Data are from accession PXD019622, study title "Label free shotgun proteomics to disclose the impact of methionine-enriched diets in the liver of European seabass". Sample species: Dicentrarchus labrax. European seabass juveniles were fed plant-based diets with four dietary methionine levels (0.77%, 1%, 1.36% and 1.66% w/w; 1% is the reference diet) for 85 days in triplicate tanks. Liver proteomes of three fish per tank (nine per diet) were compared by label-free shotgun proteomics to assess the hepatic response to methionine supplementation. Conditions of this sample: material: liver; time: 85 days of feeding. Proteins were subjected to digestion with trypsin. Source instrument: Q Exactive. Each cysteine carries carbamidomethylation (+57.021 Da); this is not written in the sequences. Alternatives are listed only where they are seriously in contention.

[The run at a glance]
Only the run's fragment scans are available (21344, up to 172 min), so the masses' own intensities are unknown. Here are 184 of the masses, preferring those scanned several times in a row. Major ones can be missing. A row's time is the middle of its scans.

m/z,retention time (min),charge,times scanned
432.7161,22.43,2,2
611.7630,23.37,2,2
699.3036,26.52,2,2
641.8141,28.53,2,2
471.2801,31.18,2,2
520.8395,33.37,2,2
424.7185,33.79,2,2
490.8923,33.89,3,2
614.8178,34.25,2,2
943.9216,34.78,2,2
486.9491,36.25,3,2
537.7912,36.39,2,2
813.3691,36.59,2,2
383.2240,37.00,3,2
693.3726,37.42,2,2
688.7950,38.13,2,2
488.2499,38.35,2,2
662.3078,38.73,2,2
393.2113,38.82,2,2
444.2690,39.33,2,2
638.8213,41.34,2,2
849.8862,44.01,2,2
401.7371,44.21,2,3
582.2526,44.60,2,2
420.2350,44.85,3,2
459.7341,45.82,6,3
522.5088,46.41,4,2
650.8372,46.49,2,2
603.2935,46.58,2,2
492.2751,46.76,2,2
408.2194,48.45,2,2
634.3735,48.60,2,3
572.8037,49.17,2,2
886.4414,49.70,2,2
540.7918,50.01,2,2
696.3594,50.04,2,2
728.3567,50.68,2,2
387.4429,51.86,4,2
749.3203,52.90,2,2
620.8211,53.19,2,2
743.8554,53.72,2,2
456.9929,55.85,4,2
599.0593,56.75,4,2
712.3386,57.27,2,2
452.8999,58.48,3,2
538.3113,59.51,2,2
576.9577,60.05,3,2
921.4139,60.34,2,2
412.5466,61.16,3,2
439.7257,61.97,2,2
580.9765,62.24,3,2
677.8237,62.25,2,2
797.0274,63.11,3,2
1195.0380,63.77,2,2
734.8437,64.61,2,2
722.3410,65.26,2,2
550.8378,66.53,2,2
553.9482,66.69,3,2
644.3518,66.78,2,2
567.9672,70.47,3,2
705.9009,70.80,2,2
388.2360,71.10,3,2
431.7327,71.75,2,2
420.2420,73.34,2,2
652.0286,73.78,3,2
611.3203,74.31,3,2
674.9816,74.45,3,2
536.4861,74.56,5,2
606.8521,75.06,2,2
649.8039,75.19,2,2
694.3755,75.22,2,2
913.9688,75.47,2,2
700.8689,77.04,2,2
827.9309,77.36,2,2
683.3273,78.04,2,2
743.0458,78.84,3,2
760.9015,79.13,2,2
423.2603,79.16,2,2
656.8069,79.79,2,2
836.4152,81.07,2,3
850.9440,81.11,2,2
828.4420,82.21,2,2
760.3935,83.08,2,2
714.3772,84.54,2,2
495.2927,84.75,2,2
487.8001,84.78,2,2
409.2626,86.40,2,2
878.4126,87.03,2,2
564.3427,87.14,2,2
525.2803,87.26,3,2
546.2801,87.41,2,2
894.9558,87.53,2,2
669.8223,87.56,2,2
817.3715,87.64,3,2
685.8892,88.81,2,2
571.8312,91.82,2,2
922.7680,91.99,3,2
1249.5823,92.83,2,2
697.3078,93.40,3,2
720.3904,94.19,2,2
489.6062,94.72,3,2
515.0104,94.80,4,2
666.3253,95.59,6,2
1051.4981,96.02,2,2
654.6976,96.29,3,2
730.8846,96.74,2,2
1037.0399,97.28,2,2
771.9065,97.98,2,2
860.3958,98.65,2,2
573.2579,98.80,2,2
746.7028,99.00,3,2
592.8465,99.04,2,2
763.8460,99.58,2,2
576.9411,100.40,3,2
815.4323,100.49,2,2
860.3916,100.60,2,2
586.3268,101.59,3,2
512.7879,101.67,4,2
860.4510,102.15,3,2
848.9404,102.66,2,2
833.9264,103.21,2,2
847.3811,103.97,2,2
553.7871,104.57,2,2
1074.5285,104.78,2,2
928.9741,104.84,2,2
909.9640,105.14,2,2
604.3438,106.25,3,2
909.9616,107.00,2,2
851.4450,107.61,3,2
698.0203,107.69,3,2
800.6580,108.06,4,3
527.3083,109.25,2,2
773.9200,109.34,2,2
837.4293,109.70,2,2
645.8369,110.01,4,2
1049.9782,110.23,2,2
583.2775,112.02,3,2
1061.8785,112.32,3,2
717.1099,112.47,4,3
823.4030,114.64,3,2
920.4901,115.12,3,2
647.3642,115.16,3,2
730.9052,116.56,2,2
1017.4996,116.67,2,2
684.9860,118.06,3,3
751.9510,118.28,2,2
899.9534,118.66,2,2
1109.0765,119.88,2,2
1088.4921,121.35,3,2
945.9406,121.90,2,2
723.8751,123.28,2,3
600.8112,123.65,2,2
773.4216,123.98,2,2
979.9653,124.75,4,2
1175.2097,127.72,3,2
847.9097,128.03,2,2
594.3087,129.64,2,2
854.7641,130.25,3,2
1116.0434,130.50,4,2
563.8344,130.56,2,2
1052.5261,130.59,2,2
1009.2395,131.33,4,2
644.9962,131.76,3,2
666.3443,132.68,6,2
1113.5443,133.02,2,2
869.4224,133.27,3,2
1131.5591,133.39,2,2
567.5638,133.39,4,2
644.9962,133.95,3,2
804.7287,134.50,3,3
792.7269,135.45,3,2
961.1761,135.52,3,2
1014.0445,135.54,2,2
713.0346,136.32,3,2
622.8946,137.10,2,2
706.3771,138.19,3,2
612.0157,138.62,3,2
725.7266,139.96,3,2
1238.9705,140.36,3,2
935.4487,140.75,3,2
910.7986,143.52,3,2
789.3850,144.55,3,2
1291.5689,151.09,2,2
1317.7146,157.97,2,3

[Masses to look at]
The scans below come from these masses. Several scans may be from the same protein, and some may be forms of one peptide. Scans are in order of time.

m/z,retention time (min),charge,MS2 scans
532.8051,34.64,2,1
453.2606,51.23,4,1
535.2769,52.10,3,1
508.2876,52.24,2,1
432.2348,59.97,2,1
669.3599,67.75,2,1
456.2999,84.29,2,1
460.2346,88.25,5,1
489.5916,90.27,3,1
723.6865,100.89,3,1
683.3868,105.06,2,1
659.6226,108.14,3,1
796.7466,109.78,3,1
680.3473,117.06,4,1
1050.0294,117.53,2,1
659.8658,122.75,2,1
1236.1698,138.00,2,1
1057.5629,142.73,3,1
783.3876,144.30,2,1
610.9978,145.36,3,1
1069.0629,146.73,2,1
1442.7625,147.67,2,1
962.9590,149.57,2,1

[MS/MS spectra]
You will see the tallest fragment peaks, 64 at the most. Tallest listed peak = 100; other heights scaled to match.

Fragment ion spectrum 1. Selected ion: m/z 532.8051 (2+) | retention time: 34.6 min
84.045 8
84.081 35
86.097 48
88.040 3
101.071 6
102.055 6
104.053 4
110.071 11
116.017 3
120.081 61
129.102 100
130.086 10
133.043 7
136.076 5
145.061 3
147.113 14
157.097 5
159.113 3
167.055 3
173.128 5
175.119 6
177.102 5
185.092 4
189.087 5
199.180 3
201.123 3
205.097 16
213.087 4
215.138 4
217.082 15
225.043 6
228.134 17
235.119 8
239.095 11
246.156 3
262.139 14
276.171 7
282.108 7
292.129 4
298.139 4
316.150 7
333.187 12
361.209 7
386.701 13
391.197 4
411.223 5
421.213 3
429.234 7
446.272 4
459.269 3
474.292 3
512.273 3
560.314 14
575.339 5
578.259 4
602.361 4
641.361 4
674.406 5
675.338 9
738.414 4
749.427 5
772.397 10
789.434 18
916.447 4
Interpreted peaks:
  147.113 y1
  262.139 y2
  361.209 y3
  474.292 y4
  575.339 y5
  674.406 y6
  789.434 y7
  459.269 y8++
  276.171 b2
  391.197 b3
  129.102 y1-H2O
  130.086 y1-NH3
  298.139 DVT-H2O internal
  316.150 DVT internal
  429.234 DVTL internal
  84.081 immonium K-NH3
  86.097 immonium L/I
  88.040 immonium D
  120.081 immonium F
What it could be: {"FKDVTLVDK": "almost certain, 99%"}

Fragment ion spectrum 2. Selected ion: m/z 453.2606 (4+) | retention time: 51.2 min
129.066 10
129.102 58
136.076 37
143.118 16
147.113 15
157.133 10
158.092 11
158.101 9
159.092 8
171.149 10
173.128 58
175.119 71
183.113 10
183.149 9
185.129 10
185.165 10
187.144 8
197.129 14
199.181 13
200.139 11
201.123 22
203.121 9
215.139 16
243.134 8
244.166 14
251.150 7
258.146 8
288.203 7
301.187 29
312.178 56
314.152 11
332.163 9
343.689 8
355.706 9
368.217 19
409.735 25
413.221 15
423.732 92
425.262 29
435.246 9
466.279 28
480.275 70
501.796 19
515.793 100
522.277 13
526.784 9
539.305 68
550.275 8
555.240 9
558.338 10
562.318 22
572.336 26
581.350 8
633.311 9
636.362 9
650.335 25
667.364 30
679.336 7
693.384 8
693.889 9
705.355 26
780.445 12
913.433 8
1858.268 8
Interpreted peaks:
  175.119 y1
  312.178 y2
  425.262 y3
  539.305 y4
  667.364 y5
  780.445 y6
  423.732 b6++
  480.275 b7++
  515.793 b8++
  572.336 b9++
  636.362 b10++
  693.384 b11++
  158.092 y1-NH3
  522.277 y4-NH3
  650.335 y5-NH3
  157.133 LA-CO internal
  185.129 LA internal
  215.139 LE-CO internal
  243.134 LE internal
  251.150 LH internal
  136.076 immonium Y
  693.889 b11++ M+1
What it could be: {"RRLEYQLALQNLHR": "almost certain, 99%"}

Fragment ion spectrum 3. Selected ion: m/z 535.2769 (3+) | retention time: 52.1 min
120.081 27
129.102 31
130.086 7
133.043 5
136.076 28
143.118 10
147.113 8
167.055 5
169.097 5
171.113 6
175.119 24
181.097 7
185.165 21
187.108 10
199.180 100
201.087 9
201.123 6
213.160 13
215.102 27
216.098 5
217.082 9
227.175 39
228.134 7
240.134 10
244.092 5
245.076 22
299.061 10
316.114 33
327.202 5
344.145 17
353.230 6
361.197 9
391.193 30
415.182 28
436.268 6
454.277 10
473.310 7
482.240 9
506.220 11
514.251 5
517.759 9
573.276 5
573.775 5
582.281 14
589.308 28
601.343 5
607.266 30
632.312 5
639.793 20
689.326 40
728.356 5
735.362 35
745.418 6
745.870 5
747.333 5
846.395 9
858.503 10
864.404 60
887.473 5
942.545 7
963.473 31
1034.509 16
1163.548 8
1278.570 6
Interpreted peaks:
  175.119 y1
  391.193 y3
  506.220 y4
  607.266 y5
  735.362 y6
  864.404 y7
  963.473 y8
  482.240 y8++
  1034.509 y9
  517.759 y9++
  1163.548 y10
  582.281 y10++
  1278.570 y11
  639.793 y11++
  689.326 y12++
  745.870 y13++
  227.175 b2
  846.395 y7-H2O
  573.276 y10-H2O++
  199.180 a2
  143.118 AV-CO internal
  171.113 AV internal
  185.165 LV-CO internal
  187.108 VD-CO internal
  201.087 EA internal
  213.160 LV internal
  215.102 VD internal
  217.082 TD internal
  245.076 DE internal
  316.114 DEA internal
  344.145 VDE internal
  415.182 VDEA internal
  573.775 y10-H2O++ M+1
What it could be: {"LLVDEAVEKTDSER": "almost certain, 99%"}

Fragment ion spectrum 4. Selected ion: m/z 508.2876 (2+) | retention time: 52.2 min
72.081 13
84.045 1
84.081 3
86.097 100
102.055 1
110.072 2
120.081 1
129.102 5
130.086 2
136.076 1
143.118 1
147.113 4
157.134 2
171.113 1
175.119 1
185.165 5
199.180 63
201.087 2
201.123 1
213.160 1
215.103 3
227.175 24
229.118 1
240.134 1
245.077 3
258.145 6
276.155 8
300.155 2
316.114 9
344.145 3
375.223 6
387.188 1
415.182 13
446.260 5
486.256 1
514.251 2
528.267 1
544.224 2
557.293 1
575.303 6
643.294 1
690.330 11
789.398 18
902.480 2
Against scan 3, the neutral mass is about 588.25 Da lighter. The peaks in common include that scan's b2. Shifted by that mass: that scan's y6 to 147.113 (y1 here), y7 to 276.155 (y2 here), y8 to 375.223 (y3 here), y9 to 446.260 (y4 here), y10 to 575.303 (y5 here).
Interpreted peaks:
  147.113 y1
  276.155 y2
  375.223 y3
  446.260 y4
  575.303 y5
  690.330 y6
  789.398 y7
  902.480 y8
  227.175 b2
  129.102 y1-H2O
  130.086 y1-NH3
  258.145 y2-H2O
  557.293 y5-H2O
  199.180 a2
  143.118 AV-CO internal
  171.113 AV internal
  185.165 LV-CO internal
  201.087 EA internal
  201.123 VE-CO internal
  213.160 LV internal
  215.103 VD internal
  229.118 VE internal
  245.077 DE internal
  300.155 EAV internal
  316.114 DEA internal
  344.145 VDE internal
  415.182 VDEA internal
  72.081 immonium V
  84.045 immonium E-H2O
  84.081 immonium K-NH3
  86.097 immonium L/I
  102.055 immonium E
What it could be: {"LLVDEAVEK": "almost certain, 99%"}

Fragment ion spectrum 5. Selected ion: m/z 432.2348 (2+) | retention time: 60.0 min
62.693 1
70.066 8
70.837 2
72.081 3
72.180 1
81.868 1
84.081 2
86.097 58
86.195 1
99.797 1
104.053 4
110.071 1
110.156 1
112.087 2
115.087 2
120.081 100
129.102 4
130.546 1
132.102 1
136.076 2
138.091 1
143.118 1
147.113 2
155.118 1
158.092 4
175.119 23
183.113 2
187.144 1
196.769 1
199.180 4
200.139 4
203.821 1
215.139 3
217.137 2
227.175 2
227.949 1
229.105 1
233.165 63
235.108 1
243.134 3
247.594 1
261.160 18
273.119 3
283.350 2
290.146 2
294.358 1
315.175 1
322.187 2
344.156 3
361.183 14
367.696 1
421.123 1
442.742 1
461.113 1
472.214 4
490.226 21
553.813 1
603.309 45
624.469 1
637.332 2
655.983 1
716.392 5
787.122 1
Interpreted peaks:
  175.119 y1
  290.146 y2
  361.183 y3
  490.226 y4
  603.309 y5
  716.392 y6
  261.160 b2
  158.092 y1-NH3
  273.119 y2-NH3
  344.156 y3-NH3
  472.214 y4-H2O
  233.165 a2
  199.180 LL-CO internal
  215.139 LE-CO internal
  227.175 LL internal
  243.134 LE internal
  86.097 immonium L/I
  112.087 immonium R-NH3
  120.081 immonium F
What it could be: {"FLLEADR": "almost certain, 99%"}

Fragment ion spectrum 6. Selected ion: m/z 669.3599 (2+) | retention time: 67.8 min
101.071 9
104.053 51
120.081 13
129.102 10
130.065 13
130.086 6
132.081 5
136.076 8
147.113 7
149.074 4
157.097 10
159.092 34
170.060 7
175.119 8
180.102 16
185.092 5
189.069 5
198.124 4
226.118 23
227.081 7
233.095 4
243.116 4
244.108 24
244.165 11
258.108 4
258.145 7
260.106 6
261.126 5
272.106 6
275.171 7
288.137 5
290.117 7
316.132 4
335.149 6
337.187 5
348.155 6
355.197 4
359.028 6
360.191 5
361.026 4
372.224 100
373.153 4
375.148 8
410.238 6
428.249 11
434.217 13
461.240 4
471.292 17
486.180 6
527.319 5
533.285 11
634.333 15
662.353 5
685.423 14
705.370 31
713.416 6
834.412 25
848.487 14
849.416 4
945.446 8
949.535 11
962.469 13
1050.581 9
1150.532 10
Interpreted peaks:
  147.113 y1
  275.171 y2
  372.224 y3
  471.292 y4
  685.423 y6
  848.487 y7
  949.535 y8
  1050.581 y9
  157.097 b2
  288.137 b3
  130.086 y1-NH3
  258.145 y2-NH3
  355.197 y3-NH3
  849.416 b8-H2O
  129.102 a2
  272.106 GMT-H2O internal
  290.117 GMT internal
  101.071 immonium Q
  104.053 immonium M
  136.076 immonium Y
What it could be: {"VGMTTYTIVPQK": "almost certain, 99%"}

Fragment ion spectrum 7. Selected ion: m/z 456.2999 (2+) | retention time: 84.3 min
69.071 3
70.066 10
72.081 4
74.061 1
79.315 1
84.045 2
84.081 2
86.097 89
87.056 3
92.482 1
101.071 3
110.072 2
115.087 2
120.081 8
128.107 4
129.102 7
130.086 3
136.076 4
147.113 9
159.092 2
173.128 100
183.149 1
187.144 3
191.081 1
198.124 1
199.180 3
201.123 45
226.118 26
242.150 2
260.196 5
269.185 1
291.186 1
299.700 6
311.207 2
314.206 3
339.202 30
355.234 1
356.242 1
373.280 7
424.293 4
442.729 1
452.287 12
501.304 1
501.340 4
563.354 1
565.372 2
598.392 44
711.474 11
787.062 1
Interpreted peaks:
  147.113 y1
  260.196 y2
  373.280 y3
  501.340 y4
  598.392 y5
  299.700 y5++
  711.474 y6
  356.242 y6++
  201.123 b2
  314.206 b3
  129.102 y1-H2O
  130.086 y1-NH3
  291.186 y5-NH3++
  173.128 a2
  198.124 PQ-CO internal
  226.118 PQ internal
  242.150 QI internal
  339.202 IPQ internal
  355.234 QII internal
  452.287 IIPQ internal
  70.066 immonium P
  84.045 immonium Q-NH3
  84.081 immonium K-NH3
  86.097 immonium L/I
  101.071 immonium Q
What it could be: {"SIIPQIIK": "almost certain, 99%"}

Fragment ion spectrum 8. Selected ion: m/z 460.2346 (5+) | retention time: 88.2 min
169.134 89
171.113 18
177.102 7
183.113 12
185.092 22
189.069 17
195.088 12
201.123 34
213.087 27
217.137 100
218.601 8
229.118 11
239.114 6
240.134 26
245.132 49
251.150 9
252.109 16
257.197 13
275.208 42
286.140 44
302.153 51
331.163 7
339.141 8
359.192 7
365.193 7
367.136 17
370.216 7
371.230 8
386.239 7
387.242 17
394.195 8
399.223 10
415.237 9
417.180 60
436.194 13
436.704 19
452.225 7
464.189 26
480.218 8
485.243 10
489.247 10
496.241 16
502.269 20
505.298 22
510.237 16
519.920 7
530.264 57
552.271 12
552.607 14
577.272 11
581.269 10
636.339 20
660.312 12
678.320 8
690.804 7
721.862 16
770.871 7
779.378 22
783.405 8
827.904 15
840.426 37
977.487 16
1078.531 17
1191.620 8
Interpreted peaks:
  275.208 y2
  505.298 y4
  636.339 y5
  783.405 y6
  840.426 y7
  977.487 y8
  489.247 y8++
  1078.531 y9
  1191.620 y10
  721.862 y13++
  779.378 y14++
  519.920 y14+++
  827.904 y15++
  552.271 y15+++
  245.132 b2
  302.153 b3
  415.237 b4
  530.264 b5
  257.197 y2-H2O
  386.239 y3-H2O
  770.871 y14-NH3++
  217.137 a2
  387.242 a4
  502.269 a5
  171.113 GL internal
  185.092 PD-CO internal
  189.069 MG internal
  195.088 GH internal
  201.123 LD-CO internal
  213.087 PD internal
  229.118 LD internal
  239.114 TH internal
  251.150 HL internal
  252.109 GGH internal
  286.140 GLD internal
  359.192 TEK internal
  365.193 GGHL internal
  367.136 DGGH internal
  399.223 GLDL internal
  417.180 MGLD internal
  464.189 PDGGH internal
  577.272 PDGGHL internal
  552.607 y15+++ M+1
What it could be: {"IMGLDLPDGGHLTHGFMTEKK": "almost certain, 99%"}

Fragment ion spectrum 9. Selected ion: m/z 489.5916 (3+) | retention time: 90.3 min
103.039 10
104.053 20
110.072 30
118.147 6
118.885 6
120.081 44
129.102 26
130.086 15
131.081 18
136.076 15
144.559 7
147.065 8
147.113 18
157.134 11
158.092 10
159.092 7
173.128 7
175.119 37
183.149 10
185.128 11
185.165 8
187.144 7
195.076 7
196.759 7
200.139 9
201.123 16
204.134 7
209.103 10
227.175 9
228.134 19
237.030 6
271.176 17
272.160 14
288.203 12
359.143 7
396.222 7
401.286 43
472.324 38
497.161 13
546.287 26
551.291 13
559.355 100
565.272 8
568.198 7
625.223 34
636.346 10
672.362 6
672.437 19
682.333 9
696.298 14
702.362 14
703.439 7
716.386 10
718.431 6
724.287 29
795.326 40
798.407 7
Interpreted peaks:
  175.119 y1
  288.203 y2
  401.286 y3
  472.324 y4
  559.355 y5
  672.437 y6
  497.161 b4
  568.198 b5
  625.223 b6
  724.287 b7
  795.326 b8
  158.092 y1-NH3
  271.176 y2-NH3
  696.298 a7
  157.134 AL-CO internal
  173.128 LS-CO internal
  185.128 AL internal
  201.123 LS internal
  209.103 HA internal
  227.175 LI internal
  228.134 AGV internal
  272.160 ALS internal
  110.072 immonium H
What it could be: {"DDEHAGVALSALIR": "almost certain, 99%"}

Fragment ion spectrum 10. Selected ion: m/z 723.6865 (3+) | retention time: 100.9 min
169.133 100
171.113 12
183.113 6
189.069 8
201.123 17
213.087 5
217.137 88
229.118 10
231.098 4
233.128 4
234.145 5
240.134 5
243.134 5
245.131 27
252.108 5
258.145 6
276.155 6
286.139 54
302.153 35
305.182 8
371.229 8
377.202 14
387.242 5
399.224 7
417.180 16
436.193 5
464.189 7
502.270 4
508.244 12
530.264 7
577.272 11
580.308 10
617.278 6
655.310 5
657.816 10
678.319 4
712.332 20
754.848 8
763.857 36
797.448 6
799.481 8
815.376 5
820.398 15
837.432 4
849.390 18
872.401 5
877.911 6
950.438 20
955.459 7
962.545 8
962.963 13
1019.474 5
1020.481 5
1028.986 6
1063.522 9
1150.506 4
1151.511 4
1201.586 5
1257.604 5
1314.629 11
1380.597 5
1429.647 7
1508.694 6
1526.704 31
Compared with scan 8, this peptide measures about 128.10 Da lighter. Shared peaks include that scan's b2, b3 and b5. Moved by the same mass: that scan's y4 to 377.202 (y3 here), y5 to 508.244 (y4 here), y6 to 655.310 (y5 here), y7 to 712.332 (y6 here), y8 to 849.390 (y7 here).
Interpreted peaks:
  276.155 y2
  377.202 y3
  508.244 y4
  655.310 y5
  712.332 y6
  849.390 y7
  950.438 y8
  1063.522 y9
  1257.604 y11
  1314.629 y12
  657.816 y12++
  1429.647 y13
  1526.704 y14
  763.857 y14++
  820.398 y15++
  877.911 y16++
  962.963 y18++
  245.131 b2
  302.153 b3
  530.264 b5
  258.145 y2-H2O
  1508.694 y14-H2O
  754.848 y14-H2O++
  1019.474 y19-H2O++
  217.137 a2
  502.270 a5
  171.113 GL internal
  189.069 MG internal
  201.123 LD-CO internal
  213.087 PD internal
  229.118 LD internal
  231.098 TE internal
  252.108 GGH internal
  286.139 GLD internal
  399.224 GLDL internal
  417.180 MGLD internal
  464.189 PDGGH internal
  577.272 PDGGHL internal
What it could be: {"IMGLDLPDGGHLTHGFMTEK": "almost certain, 99%"}

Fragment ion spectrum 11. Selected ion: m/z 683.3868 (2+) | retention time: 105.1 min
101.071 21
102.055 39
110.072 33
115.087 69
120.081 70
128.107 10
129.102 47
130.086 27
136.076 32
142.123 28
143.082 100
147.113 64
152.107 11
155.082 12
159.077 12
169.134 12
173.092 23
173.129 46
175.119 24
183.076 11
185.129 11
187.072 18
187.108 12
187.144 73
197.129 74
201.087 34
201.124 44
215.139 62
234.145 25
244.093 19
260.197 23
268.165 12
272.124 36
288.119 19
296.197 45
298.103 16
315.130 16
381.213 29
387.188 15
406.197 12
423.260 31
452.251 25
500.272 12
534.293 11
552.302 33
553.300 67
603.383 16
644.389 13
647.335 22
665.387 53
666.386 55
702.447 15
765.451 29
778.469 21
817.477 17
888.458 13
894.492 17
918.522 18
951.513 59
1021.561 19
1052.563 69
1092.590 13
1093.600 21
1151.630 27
Interpreted peaks: -
What it could be: unassigned
Several fragments fit a peptide of similar m/z: AAEADQIIEYLK, 2+, precursor 682.36. Ions: b2 143.082, y1 147.113, y2 260.197, b3 272.124, y3 423.260, y4 552.302, y5 665.387, y6 778.469, y8 1021.561, y9 1092.590

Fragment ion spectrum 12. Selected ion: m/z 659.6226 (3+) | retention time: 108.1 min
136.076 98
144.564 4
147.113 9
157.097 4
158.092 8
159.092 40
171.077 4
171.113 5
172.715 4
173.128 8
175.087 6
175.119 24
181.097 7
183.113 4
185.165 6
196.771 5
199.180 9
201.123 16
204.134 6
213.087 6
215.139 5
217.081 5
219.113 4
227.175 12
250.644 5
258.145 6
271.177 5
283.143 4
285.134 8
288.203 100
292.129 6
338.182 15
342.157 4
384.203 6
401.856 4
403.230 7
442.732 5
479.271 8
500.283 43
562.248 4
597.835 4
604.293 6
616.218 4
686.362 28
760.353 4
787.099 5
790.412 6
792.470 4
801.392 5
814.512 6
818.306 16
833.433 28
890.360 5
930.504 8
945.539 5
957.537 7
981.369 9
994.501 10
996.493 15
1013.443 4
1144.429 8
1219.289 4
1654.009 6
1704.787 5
Interpreted peaks:
  175.119 y1
  288.203 y2
  403.230 y3
  500.283 y4
  250.644 y4++
  686.362 y5
  833.433 y6
  996.493 y7
  384.203 b3
  818.306 b6
  981.369 b7
  1144.429 b8
  158.092 y1-NH3
  271.177 y2-NH3
  213.087 PD internal
  285.134 FH internal
  136.076 immonium Y
  159.092 immonium W
What it could be: {"VFHCNCYYFWPDLR": "almost certain, 99%"}

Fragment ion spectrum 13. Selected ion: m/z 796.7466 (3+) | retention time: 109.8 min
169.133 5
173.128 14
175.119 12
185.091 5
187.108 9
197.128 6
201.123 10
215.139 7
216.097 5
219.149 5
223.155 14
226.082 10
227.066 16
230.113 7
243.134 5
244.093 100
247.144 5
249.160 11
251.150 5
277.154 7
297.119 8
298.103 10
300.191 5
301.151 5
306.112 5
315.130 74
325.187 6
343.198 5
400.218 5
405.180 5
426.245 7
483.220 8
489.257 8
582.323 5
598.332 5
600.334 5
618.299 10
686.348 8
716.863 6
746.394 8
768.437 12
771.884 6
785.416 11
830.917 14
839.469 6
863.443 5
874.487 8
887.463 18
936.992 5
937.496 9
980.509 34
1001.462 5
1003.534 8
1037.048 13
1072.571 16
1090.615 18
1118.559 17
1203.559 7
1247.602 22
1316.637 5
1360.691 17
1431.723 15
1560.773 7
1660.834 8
Interpreted peaks:
  175.119 y1
  489.257 y3
  618.299 y4
  746.394 y5
  874.487 y6
  1003.534 y7
  1118.559 y8
  1247.602 y9
  1360.691 y10
  1431.723 y11
  1660.834 y13
  830.917 y13++
  887.463 y14++
  936.992 y15++
  980.509 y16++
  1037.048 y17++
  1072.571 y18++
  244.093 b2
  315.130 b3
  771.884 y12-NH3++
  226.082 b2-H2O
  227.066 b2-NH3
  297.119 b3-H2O
  298.103 b3-NH3
  216.097 a2
  173.128 IS-CO internal
  187.108 SV internal
  197.128 LT-H2O internal
  201.123 IS internal
  215.139 LT internal
  230.113 TQ internal
  243.134 IE internal
  300.191 ISV internal
  301.151 TQA internal
  325.187 LTQ-H2O internal
  343.198 LTQ internal
  400.218 QAIS internal
  937.496 y15++ M+1
What it could be: {"DQAISVLTQAIEDEKKEQWR as its M+1 isotope": "almost certain, 99%"}

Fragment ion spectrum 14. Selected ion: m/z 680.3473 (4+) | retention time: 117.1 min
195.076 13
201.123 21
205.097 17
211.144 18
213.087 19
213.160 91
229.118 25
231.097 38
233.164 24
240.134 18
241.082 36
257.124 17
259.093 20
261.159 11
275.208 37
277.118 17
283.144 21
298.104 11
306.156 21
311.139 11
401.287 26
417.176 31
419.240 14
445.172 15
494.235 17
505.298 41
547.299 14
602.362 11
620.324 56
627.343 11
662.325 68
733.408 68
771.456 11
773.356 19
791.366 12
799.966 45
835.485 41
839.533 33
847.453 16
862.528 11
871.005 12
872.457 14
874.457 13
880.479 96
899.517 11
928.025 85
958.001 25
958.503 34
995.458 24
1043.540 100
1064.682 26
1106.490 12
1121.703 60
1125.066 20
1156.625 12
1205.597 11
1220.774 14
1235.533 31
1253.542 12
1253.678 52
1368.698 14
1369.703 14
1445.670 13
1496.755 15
Interpreted peaks:
  275.208 y2
  505.298 y4
  620.324 y5
  733.408 y6
  880.479 y7
  1043.540 y8
  1156.625 y9
  1253.678 y10
  627.343 y10++
  1368.698 y11
  1496.755 y12
  958.001 y16++
  213.160 b2
  306.156 PAH internal
  419.240 PAHI internal
  494.235 HIQD internal
  547.299 PAHIQ internal
  662.325 PAHIQD internal
  958.503 y16++ M+1
  1369.703 y11 M+1
What it could be: {"LVEEGFEPAHIQDPLYFLDTEKK": "almost certain, 99%"}
Probably co-isolated: ALGGAAGGYTVGPKPLIDLLR, 3+, precursor 680.39. Ions: y3 401.287, y7 839.533, y9 1064.682, y10 1121.703, y11 1220.774

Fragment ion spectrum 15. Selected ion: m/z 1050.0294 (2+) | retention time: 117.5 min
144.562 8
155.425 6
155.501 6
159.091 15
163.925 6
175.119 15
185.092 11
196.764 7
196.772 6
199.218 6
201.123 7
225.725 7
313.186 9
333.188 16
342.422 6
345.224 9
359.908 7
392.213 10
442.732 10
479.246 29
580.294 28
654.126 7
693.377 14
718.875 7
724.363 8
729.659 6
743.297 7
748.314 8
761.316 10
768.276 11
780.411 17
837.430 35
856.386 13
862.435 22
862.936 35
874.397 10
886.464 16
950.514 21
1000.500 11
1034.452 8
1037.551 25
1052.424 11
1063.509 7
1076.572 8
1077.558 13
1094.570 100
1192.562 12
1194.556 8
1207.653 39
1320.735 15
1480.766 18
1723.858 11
Interpreted peaks:
  392.213 y4
  479.246 y5
  580.294 y6
  693.377 y7
  780.411 y8
  837.430 y9
  950.514 y10
  1037.551 y11
  1094.570 y12
  1207.653 y13
  1320.735 y14
  1480.766 y15
  201.123 b2
  761.316 b7-H2O
  874.397 b8-H2O
What it could be: {"LSTTSECLLGSLGSLTSSTGK": "almost certain, 99%"}

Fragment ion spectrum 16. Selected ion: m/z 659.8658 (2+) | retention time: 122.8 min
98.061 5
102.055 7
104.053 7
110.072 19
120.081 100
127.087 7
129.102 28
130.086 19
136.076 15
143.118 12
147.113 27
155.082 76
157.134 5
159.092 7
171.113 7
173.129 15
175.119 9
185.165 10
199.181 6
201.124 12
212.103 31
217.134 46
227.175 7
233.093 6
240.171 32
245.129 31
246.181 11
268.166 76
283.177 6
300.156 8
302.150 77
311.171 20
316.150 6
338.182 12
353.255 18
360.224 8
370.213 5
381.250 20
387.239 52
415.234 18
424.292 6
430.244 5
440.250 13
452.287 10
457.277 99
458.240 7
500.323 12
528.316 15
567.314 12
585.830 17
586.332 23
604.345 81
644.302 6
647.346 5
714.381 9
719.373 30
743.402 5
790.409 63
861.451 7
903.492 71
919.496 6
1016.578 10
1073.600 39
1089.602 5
Interpreted peaks: -
What it could be: none found

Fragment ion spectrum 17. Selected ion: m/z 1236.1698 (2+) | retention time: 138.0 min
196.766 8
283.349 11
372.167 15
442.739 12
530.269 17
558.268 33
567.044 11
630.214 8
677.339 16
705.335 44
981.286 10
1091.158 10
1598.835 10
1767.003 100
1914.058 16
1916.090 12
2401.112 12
Interpreted peaks:
  1767.003 y16
  1914.058 y17
  558.268 b5
  705.335 b6
  530.269 a5
  677.339 a6
  372.167 YAH internal
What it could be: {"SVYAHFPINVVIQESGTLVEIR": "about even, 60%"}

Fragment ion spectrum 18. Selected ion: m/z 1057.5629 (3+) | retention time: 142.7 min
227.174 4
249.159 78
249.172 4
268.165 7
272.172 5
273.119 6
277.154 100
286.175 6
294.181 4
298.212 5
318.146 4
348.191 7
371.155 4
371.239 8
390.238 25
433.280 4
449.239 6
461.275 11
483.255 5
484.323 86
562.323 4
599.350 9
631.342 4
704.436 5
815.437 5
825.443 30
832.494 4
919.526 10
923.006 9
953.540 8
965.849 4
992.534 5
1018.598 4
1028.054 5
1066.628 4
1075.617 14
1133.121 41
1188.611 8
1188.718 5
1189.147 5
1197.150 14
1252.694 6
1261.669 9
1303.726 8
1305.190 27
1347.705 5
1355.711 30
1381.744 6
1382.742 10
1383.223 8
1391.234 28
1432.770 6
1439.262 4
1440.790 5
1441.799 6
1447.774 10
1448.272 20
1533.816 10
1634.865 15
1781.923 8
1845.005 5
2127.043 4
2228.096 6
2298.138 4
Interpreted peaks:
  371.239 y3
  484.323 y4
  599.350 y5
  825.443 y7
  953.540 y8
  1066.628 y9
  1252.694 y10
  1381.744 y11
  992.534 y16++
  1028.054 y17++
  1133.121 y19++
  1197.150 y20++
  1261.669 y21++
  1305.190 y22++
  1355.711 y23++
  1391.234 y24++
  1447.774 y25++
  277.154 b2
  390.238 b3
  461.275 b4
  562.323 b5
  1634.865 y13-H2O
  1439.262 y25-NH3++
  631.342 b6-H2O
  249.159 a2
  433.280 a4
  227.174 LI internal
  268.165 IAT-H2O internal
  286.175 IAT internal
  298.212 LIA internal
  1382.742 y11 M+1
  1448.272 y25++ M+1
What it could be: {"YLIATSEQPIAAFLRDEWLKPEDLPVR": "almost certain, 99%"}

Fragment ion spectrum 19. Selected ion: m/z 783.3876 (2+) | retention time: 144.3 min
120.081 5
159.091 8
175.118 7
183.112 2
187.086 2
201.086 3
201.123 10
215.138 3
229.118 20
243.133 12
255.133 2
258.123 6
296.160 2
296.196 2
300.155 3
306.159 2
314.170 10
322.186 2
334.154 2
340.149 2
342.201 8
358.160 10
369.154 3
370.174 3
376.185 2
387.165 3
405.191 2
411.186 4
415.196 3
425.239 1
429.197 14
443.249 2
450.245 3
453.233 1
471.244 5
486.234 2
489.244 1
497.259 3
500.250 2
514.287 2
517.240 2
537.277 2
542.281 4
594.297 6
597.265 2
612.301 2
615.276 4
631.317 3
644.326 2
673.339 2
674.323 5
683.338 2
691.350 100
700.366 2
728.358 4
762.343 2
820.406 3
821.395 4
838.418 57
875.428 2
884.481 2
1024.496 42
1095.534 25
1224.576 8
Interpreted peaks:
  175.118 y1
  322.186 y2
  450.245 y4
  537.277 y5
  594.297 y6
  691.350 y7
  838.418 y8
  1024.496 y9
  1095.534 y10
  1224.576 y11
  229.118 b2
  342.201 b3
  471.244 b4
  542.281 b5
  728.358 b6
  875.428 b7
  673.339 y7-H2O
  674.323 y7-NH3
  820.406 y8-H2O
  821.395 y8-NH3
  453.233 b4-H2O
  201.123 a2
  443.249 a4
  514.287 a5
  700.366 a6
  201.086 EA internal
  215.138 LE-CO internal
  243.133 LE internal
  258.123 AW internal
  296.160 LEA-H2O internal
  306.159 WF-CO internal
  314.170 LEA internal
  334.154 WF internal
  340.149 DLE-H2O internal
  358.160 DLE internal
  369.154 EAW-H2O internal
  370.174 PGSGA internal
  387.165 EAW internal
  405.191 AWF internal
  429.197 DLEA internal
  500.250 LEAW internal
  517.240 PGSGAF internal
  120.081 immonium F
  159.091 immonium W
What it could be: {"LDLEAWFPGSGAFR": "almost certain, 99%"}

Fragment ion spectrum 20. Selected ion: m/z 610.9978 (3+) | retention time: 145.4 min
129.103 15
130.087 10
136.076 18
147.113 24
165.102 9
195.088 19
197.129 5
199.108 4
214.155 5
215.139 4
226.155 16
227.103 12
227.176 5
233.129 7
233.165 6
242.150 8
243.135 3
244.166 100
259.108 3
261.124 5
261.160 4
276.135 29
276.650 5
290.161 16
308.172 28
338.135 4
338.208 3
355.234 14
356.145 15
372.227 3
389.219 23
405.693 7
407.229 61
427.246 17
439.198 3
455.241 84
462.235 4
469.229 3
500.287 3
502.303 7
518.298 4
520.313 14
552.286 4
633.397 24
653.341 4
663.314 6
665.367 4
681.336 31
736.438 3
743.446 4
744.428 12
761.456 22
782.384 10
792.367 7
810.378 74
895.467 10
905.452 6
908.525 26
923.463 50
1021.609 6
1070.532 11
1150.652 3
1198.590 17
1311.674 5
Interpreted peaks:
  147.113 y1
  244.166 y2
  407.229 y3
  520.313 y4
  633.397 y5
  761.456 y6
  908.525 y7
  1021.609 y8
  1150.652 y9
  195.088 b2
  308.172 b3
  455.241 b4
  276.650 b5++
  681.336 b6
  810.378 b7
  405.693 b7++
  923.463 b8
  462.235 b8++
  1070.532 b9
  1198.590 b10
  1311.674 b11
  129.103 y1-H2O
  130.087 y1-NH3
  226.155 y2-H2O
  389.219 y3-H2O
  502.303 y4-H2O
  744.428 y6-NH3
  290.161 b3-H2O
  792.367 b7-H2O
  905.452 b8-H2O
  427.246 a4
  653.341 a6
  782.384 a7
  895.467 a8
  199.108 PE-CO internal
  214.155 QL-CO internal
  215.139 EL-CO internal
  227.103 PE internal
  227.176 LL internal
  233.129 YP-CO internal
  233.165 LF-CO internal
  242.150 QL internal
  243.135 EL internal
  261.124 YP internal
  261.160 LF internal
  276.135 FQ internal
  338.135 PEE-H2O internal
  355.234 QLL internal
  356.145 PEE internal
  469.229 PEEL internal
  518.298 QLLY internal
  136.076 immonium Y
What it could be: {"HGLFPEELFQLLYPK": "almost certain, 99%"}

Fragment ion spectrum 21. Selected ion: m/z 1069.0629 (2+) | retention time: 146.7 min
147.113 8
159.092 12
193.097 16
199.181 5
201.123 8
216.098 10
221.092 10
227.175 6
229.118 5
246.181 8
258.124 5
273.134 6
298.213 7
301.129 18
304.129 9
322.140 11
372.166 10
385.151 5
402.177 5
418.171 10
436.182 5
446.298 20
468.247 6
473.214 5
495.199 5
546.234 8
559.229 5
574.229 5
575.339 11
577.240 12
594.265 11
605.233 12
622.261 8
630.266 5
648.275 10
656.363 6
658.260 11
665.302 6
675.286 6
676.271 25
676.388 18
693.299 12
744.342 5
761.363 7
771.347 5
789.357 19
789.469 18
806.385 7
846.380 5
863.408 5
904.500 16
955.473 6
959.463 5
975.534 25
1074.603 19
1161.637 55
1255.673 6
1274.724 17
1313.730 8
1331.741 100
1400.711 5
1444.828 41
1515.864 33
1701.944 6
Interpreted peaks:
  147.113 y1
  246.181 y2
  446.298 y4
  575.339 y5
  676.388 y6
  789.469 y7
  904.500 y8
  975.534 y9
  1074.603 y10
  1161.637 y11
  1274.724 y12
  1331.741 y13
  1444.828 y14
  1515.864 y15
  1701.944 y16
  221.092 b2
  322.140 b3
  436.182 b4
  622.261 b5
  693.299 b6
  806.385 b7
  863.408 b8
  1313.730 y13-H2O
  304.129 b3-H2O
  418.171 b4-H2O
  605.233 b5-NH3
  675.286 b6-H2O
  676.271 b6-NH3
  789.357 b7-NH3
  846.380 b8-NH3
  959.463 b9-NH3
  193.097 a2
  594.265 a5
  665.302 a6
  201.123 LS internal
  216.098 TN internal
  229.118 DL internal
  258.124 WA internal
  273.134 NW-CO internal
  301.129 NW internal
  372.166 NWA internal
  402.177 TNW internal
  473.214 TNWA internal
  159.092 immonium W
What it could be: {"GYTNWAIGLSVADLTESIVK": "almost certain, 99%"}

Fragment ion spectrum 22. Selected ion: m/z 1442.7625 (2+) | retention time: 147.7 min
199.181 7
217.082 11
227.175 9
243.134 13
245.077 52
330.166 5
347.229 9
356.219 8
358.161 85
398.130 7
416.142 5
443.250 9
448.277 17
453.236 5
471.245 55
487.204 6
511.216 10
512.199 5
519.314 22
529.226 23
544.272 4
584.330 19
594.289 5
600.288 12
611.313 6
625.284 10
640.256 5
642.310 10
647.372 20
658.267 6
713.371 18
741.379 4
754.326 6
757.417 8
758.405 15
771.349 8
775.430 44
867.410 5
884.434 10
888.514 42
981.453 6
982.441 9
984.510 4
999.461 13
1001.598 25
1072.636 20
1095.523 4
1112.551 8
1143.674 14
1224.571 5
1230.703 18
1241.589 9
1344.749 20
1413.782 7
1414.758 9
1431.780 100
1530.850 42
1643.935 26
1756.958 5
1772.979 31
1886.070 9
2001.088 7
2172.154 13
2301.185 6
Interpreted peaks:
  347.229 y3
  448.277 y4
  519.314 y5
  647.372 y6
  775.430 y7
  888.514 y8
  1001.598 y9
  1072.636 y10
  1143.674 y11
  1230.703 y12
  1344.749 y13
  1431.780 y14
  1530.850 y15
  1643.935 y16
  1772.979 y17
  1886.070 y18
  2001.088 y19
  2172.154 y21
  2301.185 y22
  245.077 b2
  358.161 b3
  471.245 b4
  584.330 b5
  713.371 b6
  884.434 b8
  999.461 b9
  1112.551 b10
  1241.589 b11
  757.417 y7-H2O
  758.405 y7-NH3
  1413.782 y14-H2O
  1414.758 y14-NH3
  453.236 b4-H2O
  867.410 b8-NH3
  981.453 b9-H2O
  982.441 b9-NH3
  1095.523 b10-NH3
  1224.571 b11-NH3
  217.082 a2
  330.166 a3
  443.250 a4
  199.181 LI-CO internal
  227.175 LI internal
  243.134 EL internal
  356.219 ELI internal
  416.142 EGND internal
What it could be: {"DELILEGNDIELVSNSAALIQQATTVK": "almost certain, 99%"}

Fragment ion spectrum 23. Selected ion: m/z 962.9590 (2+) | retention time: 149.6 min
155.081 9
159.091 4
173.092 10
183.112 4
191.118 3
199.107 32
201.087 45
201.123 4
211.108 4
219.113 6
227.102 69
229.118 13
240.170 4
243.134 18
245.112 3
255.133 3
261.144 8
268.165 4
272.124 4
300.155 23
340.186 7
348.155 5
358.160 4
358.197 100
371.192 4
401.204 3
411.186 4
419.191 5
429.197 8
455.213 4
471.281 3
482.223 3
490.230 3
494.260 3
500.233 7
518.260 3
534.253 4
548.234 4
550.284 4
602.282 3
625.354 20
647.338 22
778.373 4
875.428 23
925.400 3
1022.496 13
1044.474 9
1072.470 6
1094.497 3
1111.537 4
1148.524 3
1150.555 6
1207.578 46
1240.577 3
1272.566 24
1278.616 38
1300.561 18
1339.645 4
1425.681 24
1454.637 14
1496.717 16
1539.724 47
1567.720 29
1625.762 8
Interpreted peaks: -
What it could be: no peptide assigned

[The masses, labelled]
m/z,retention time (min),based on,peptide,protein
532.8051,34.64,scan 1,FKDVTLVDK,sars1
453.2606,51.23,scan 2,RRLEYQLALQNLHR,atp5pb
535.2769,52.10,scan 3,LLVDEAVEKTDSER,sars1
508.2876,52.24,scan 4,LLVDEAVEK,sars1
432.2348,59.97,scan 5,FLLEADR,Si:ch211-93g23.2 (A0A8C4IUB3)
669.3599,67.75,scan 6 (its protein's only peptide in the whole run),VGMTTYTIVPQK,cobll1b (rests on one peptide)
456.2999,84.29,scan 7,SIIPQIIK,ldhba
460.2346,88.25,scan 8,IMGLDLPDGGHLTHGFMTEKK,Serine hydroxymethyltransferase (A0A8P4GJ62)
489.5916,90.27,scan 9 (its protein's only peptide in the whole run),DDEHAGVALSALIR,xrcc5 (rests on one peptide)
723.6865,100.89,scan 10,IMGLDLPDGGHLTHGFMTEK,Serine hydroxymethyltransferase (A0A8P4GJ62)
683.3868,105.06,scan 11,unlabelled,-
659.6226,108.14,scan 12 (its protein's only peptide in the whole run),VFHCNCYYFWPDLR,Zgc:194242 (A0A8C4HMD3) (rests on one peptide)
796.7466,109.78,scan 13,DQAISVLTQAIEDEKKEQWR as its M+1 isotope,atp5pb
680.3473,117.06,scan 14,LVEEGFEPAHIQDPLYFLDTEKK,long-chain-fatty-acid--CoA ligase (A0A8C4EJM4)
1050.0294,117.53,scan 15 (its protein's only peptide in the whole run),LSTTSECLLGSLGSLTSSTGK,ppp1r21 (rests on one peptide)
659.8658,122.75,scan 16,unlabelled,-
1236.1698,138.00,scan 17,SVYAHFPINVVIQESGTLVEIR (uncertain),"rpl9, if the peptide is right"
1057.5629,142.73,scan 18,YLIATSEQPIAAFLRDEWLKPEDLPVR,sars1
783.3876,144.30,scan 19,LDLEAWFPGSGAFR,sars1
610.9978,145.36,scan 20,HGLFPEELFQLLYPK,atp5pb
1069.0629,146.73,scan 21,GYTNWAIGLSVADLTESIVK,ldhba
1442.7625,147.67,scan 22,DELILEGNDIELVSNSAALIQQATTVK,rpl9
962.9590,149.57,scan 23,unlabelled,-

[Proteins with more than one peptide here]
- Scans 1, 3, 4, 18 and 19: 5 peptides of Serine--tRNA ligase, cytoplasmic (sars1, A0A8P4GMJ5). These scans cover residues 27-35, 108-121, 272-298 and 382-395 of its 521 residues.
- Scans 2, 13 and 20: 3 peptides of ATP synthase subunit b (atp5pb, A0A8C4I1W6). These scans cover residues 52-66, 136-155 and 191-204 of its 252 residues.
- Scans 7 and 21: 2 peptides of L-lactate dehydrogenase (ldhba, A0A8C4EDN5). These scans cover residues 169-176 and 296-315 of its 383 residues.
- Scans 8 and 10: 2 peptides of Serine hydroxymethyltransferase (A0A8P4GJ62). These scans cover residues 140-160 of its 485 residues.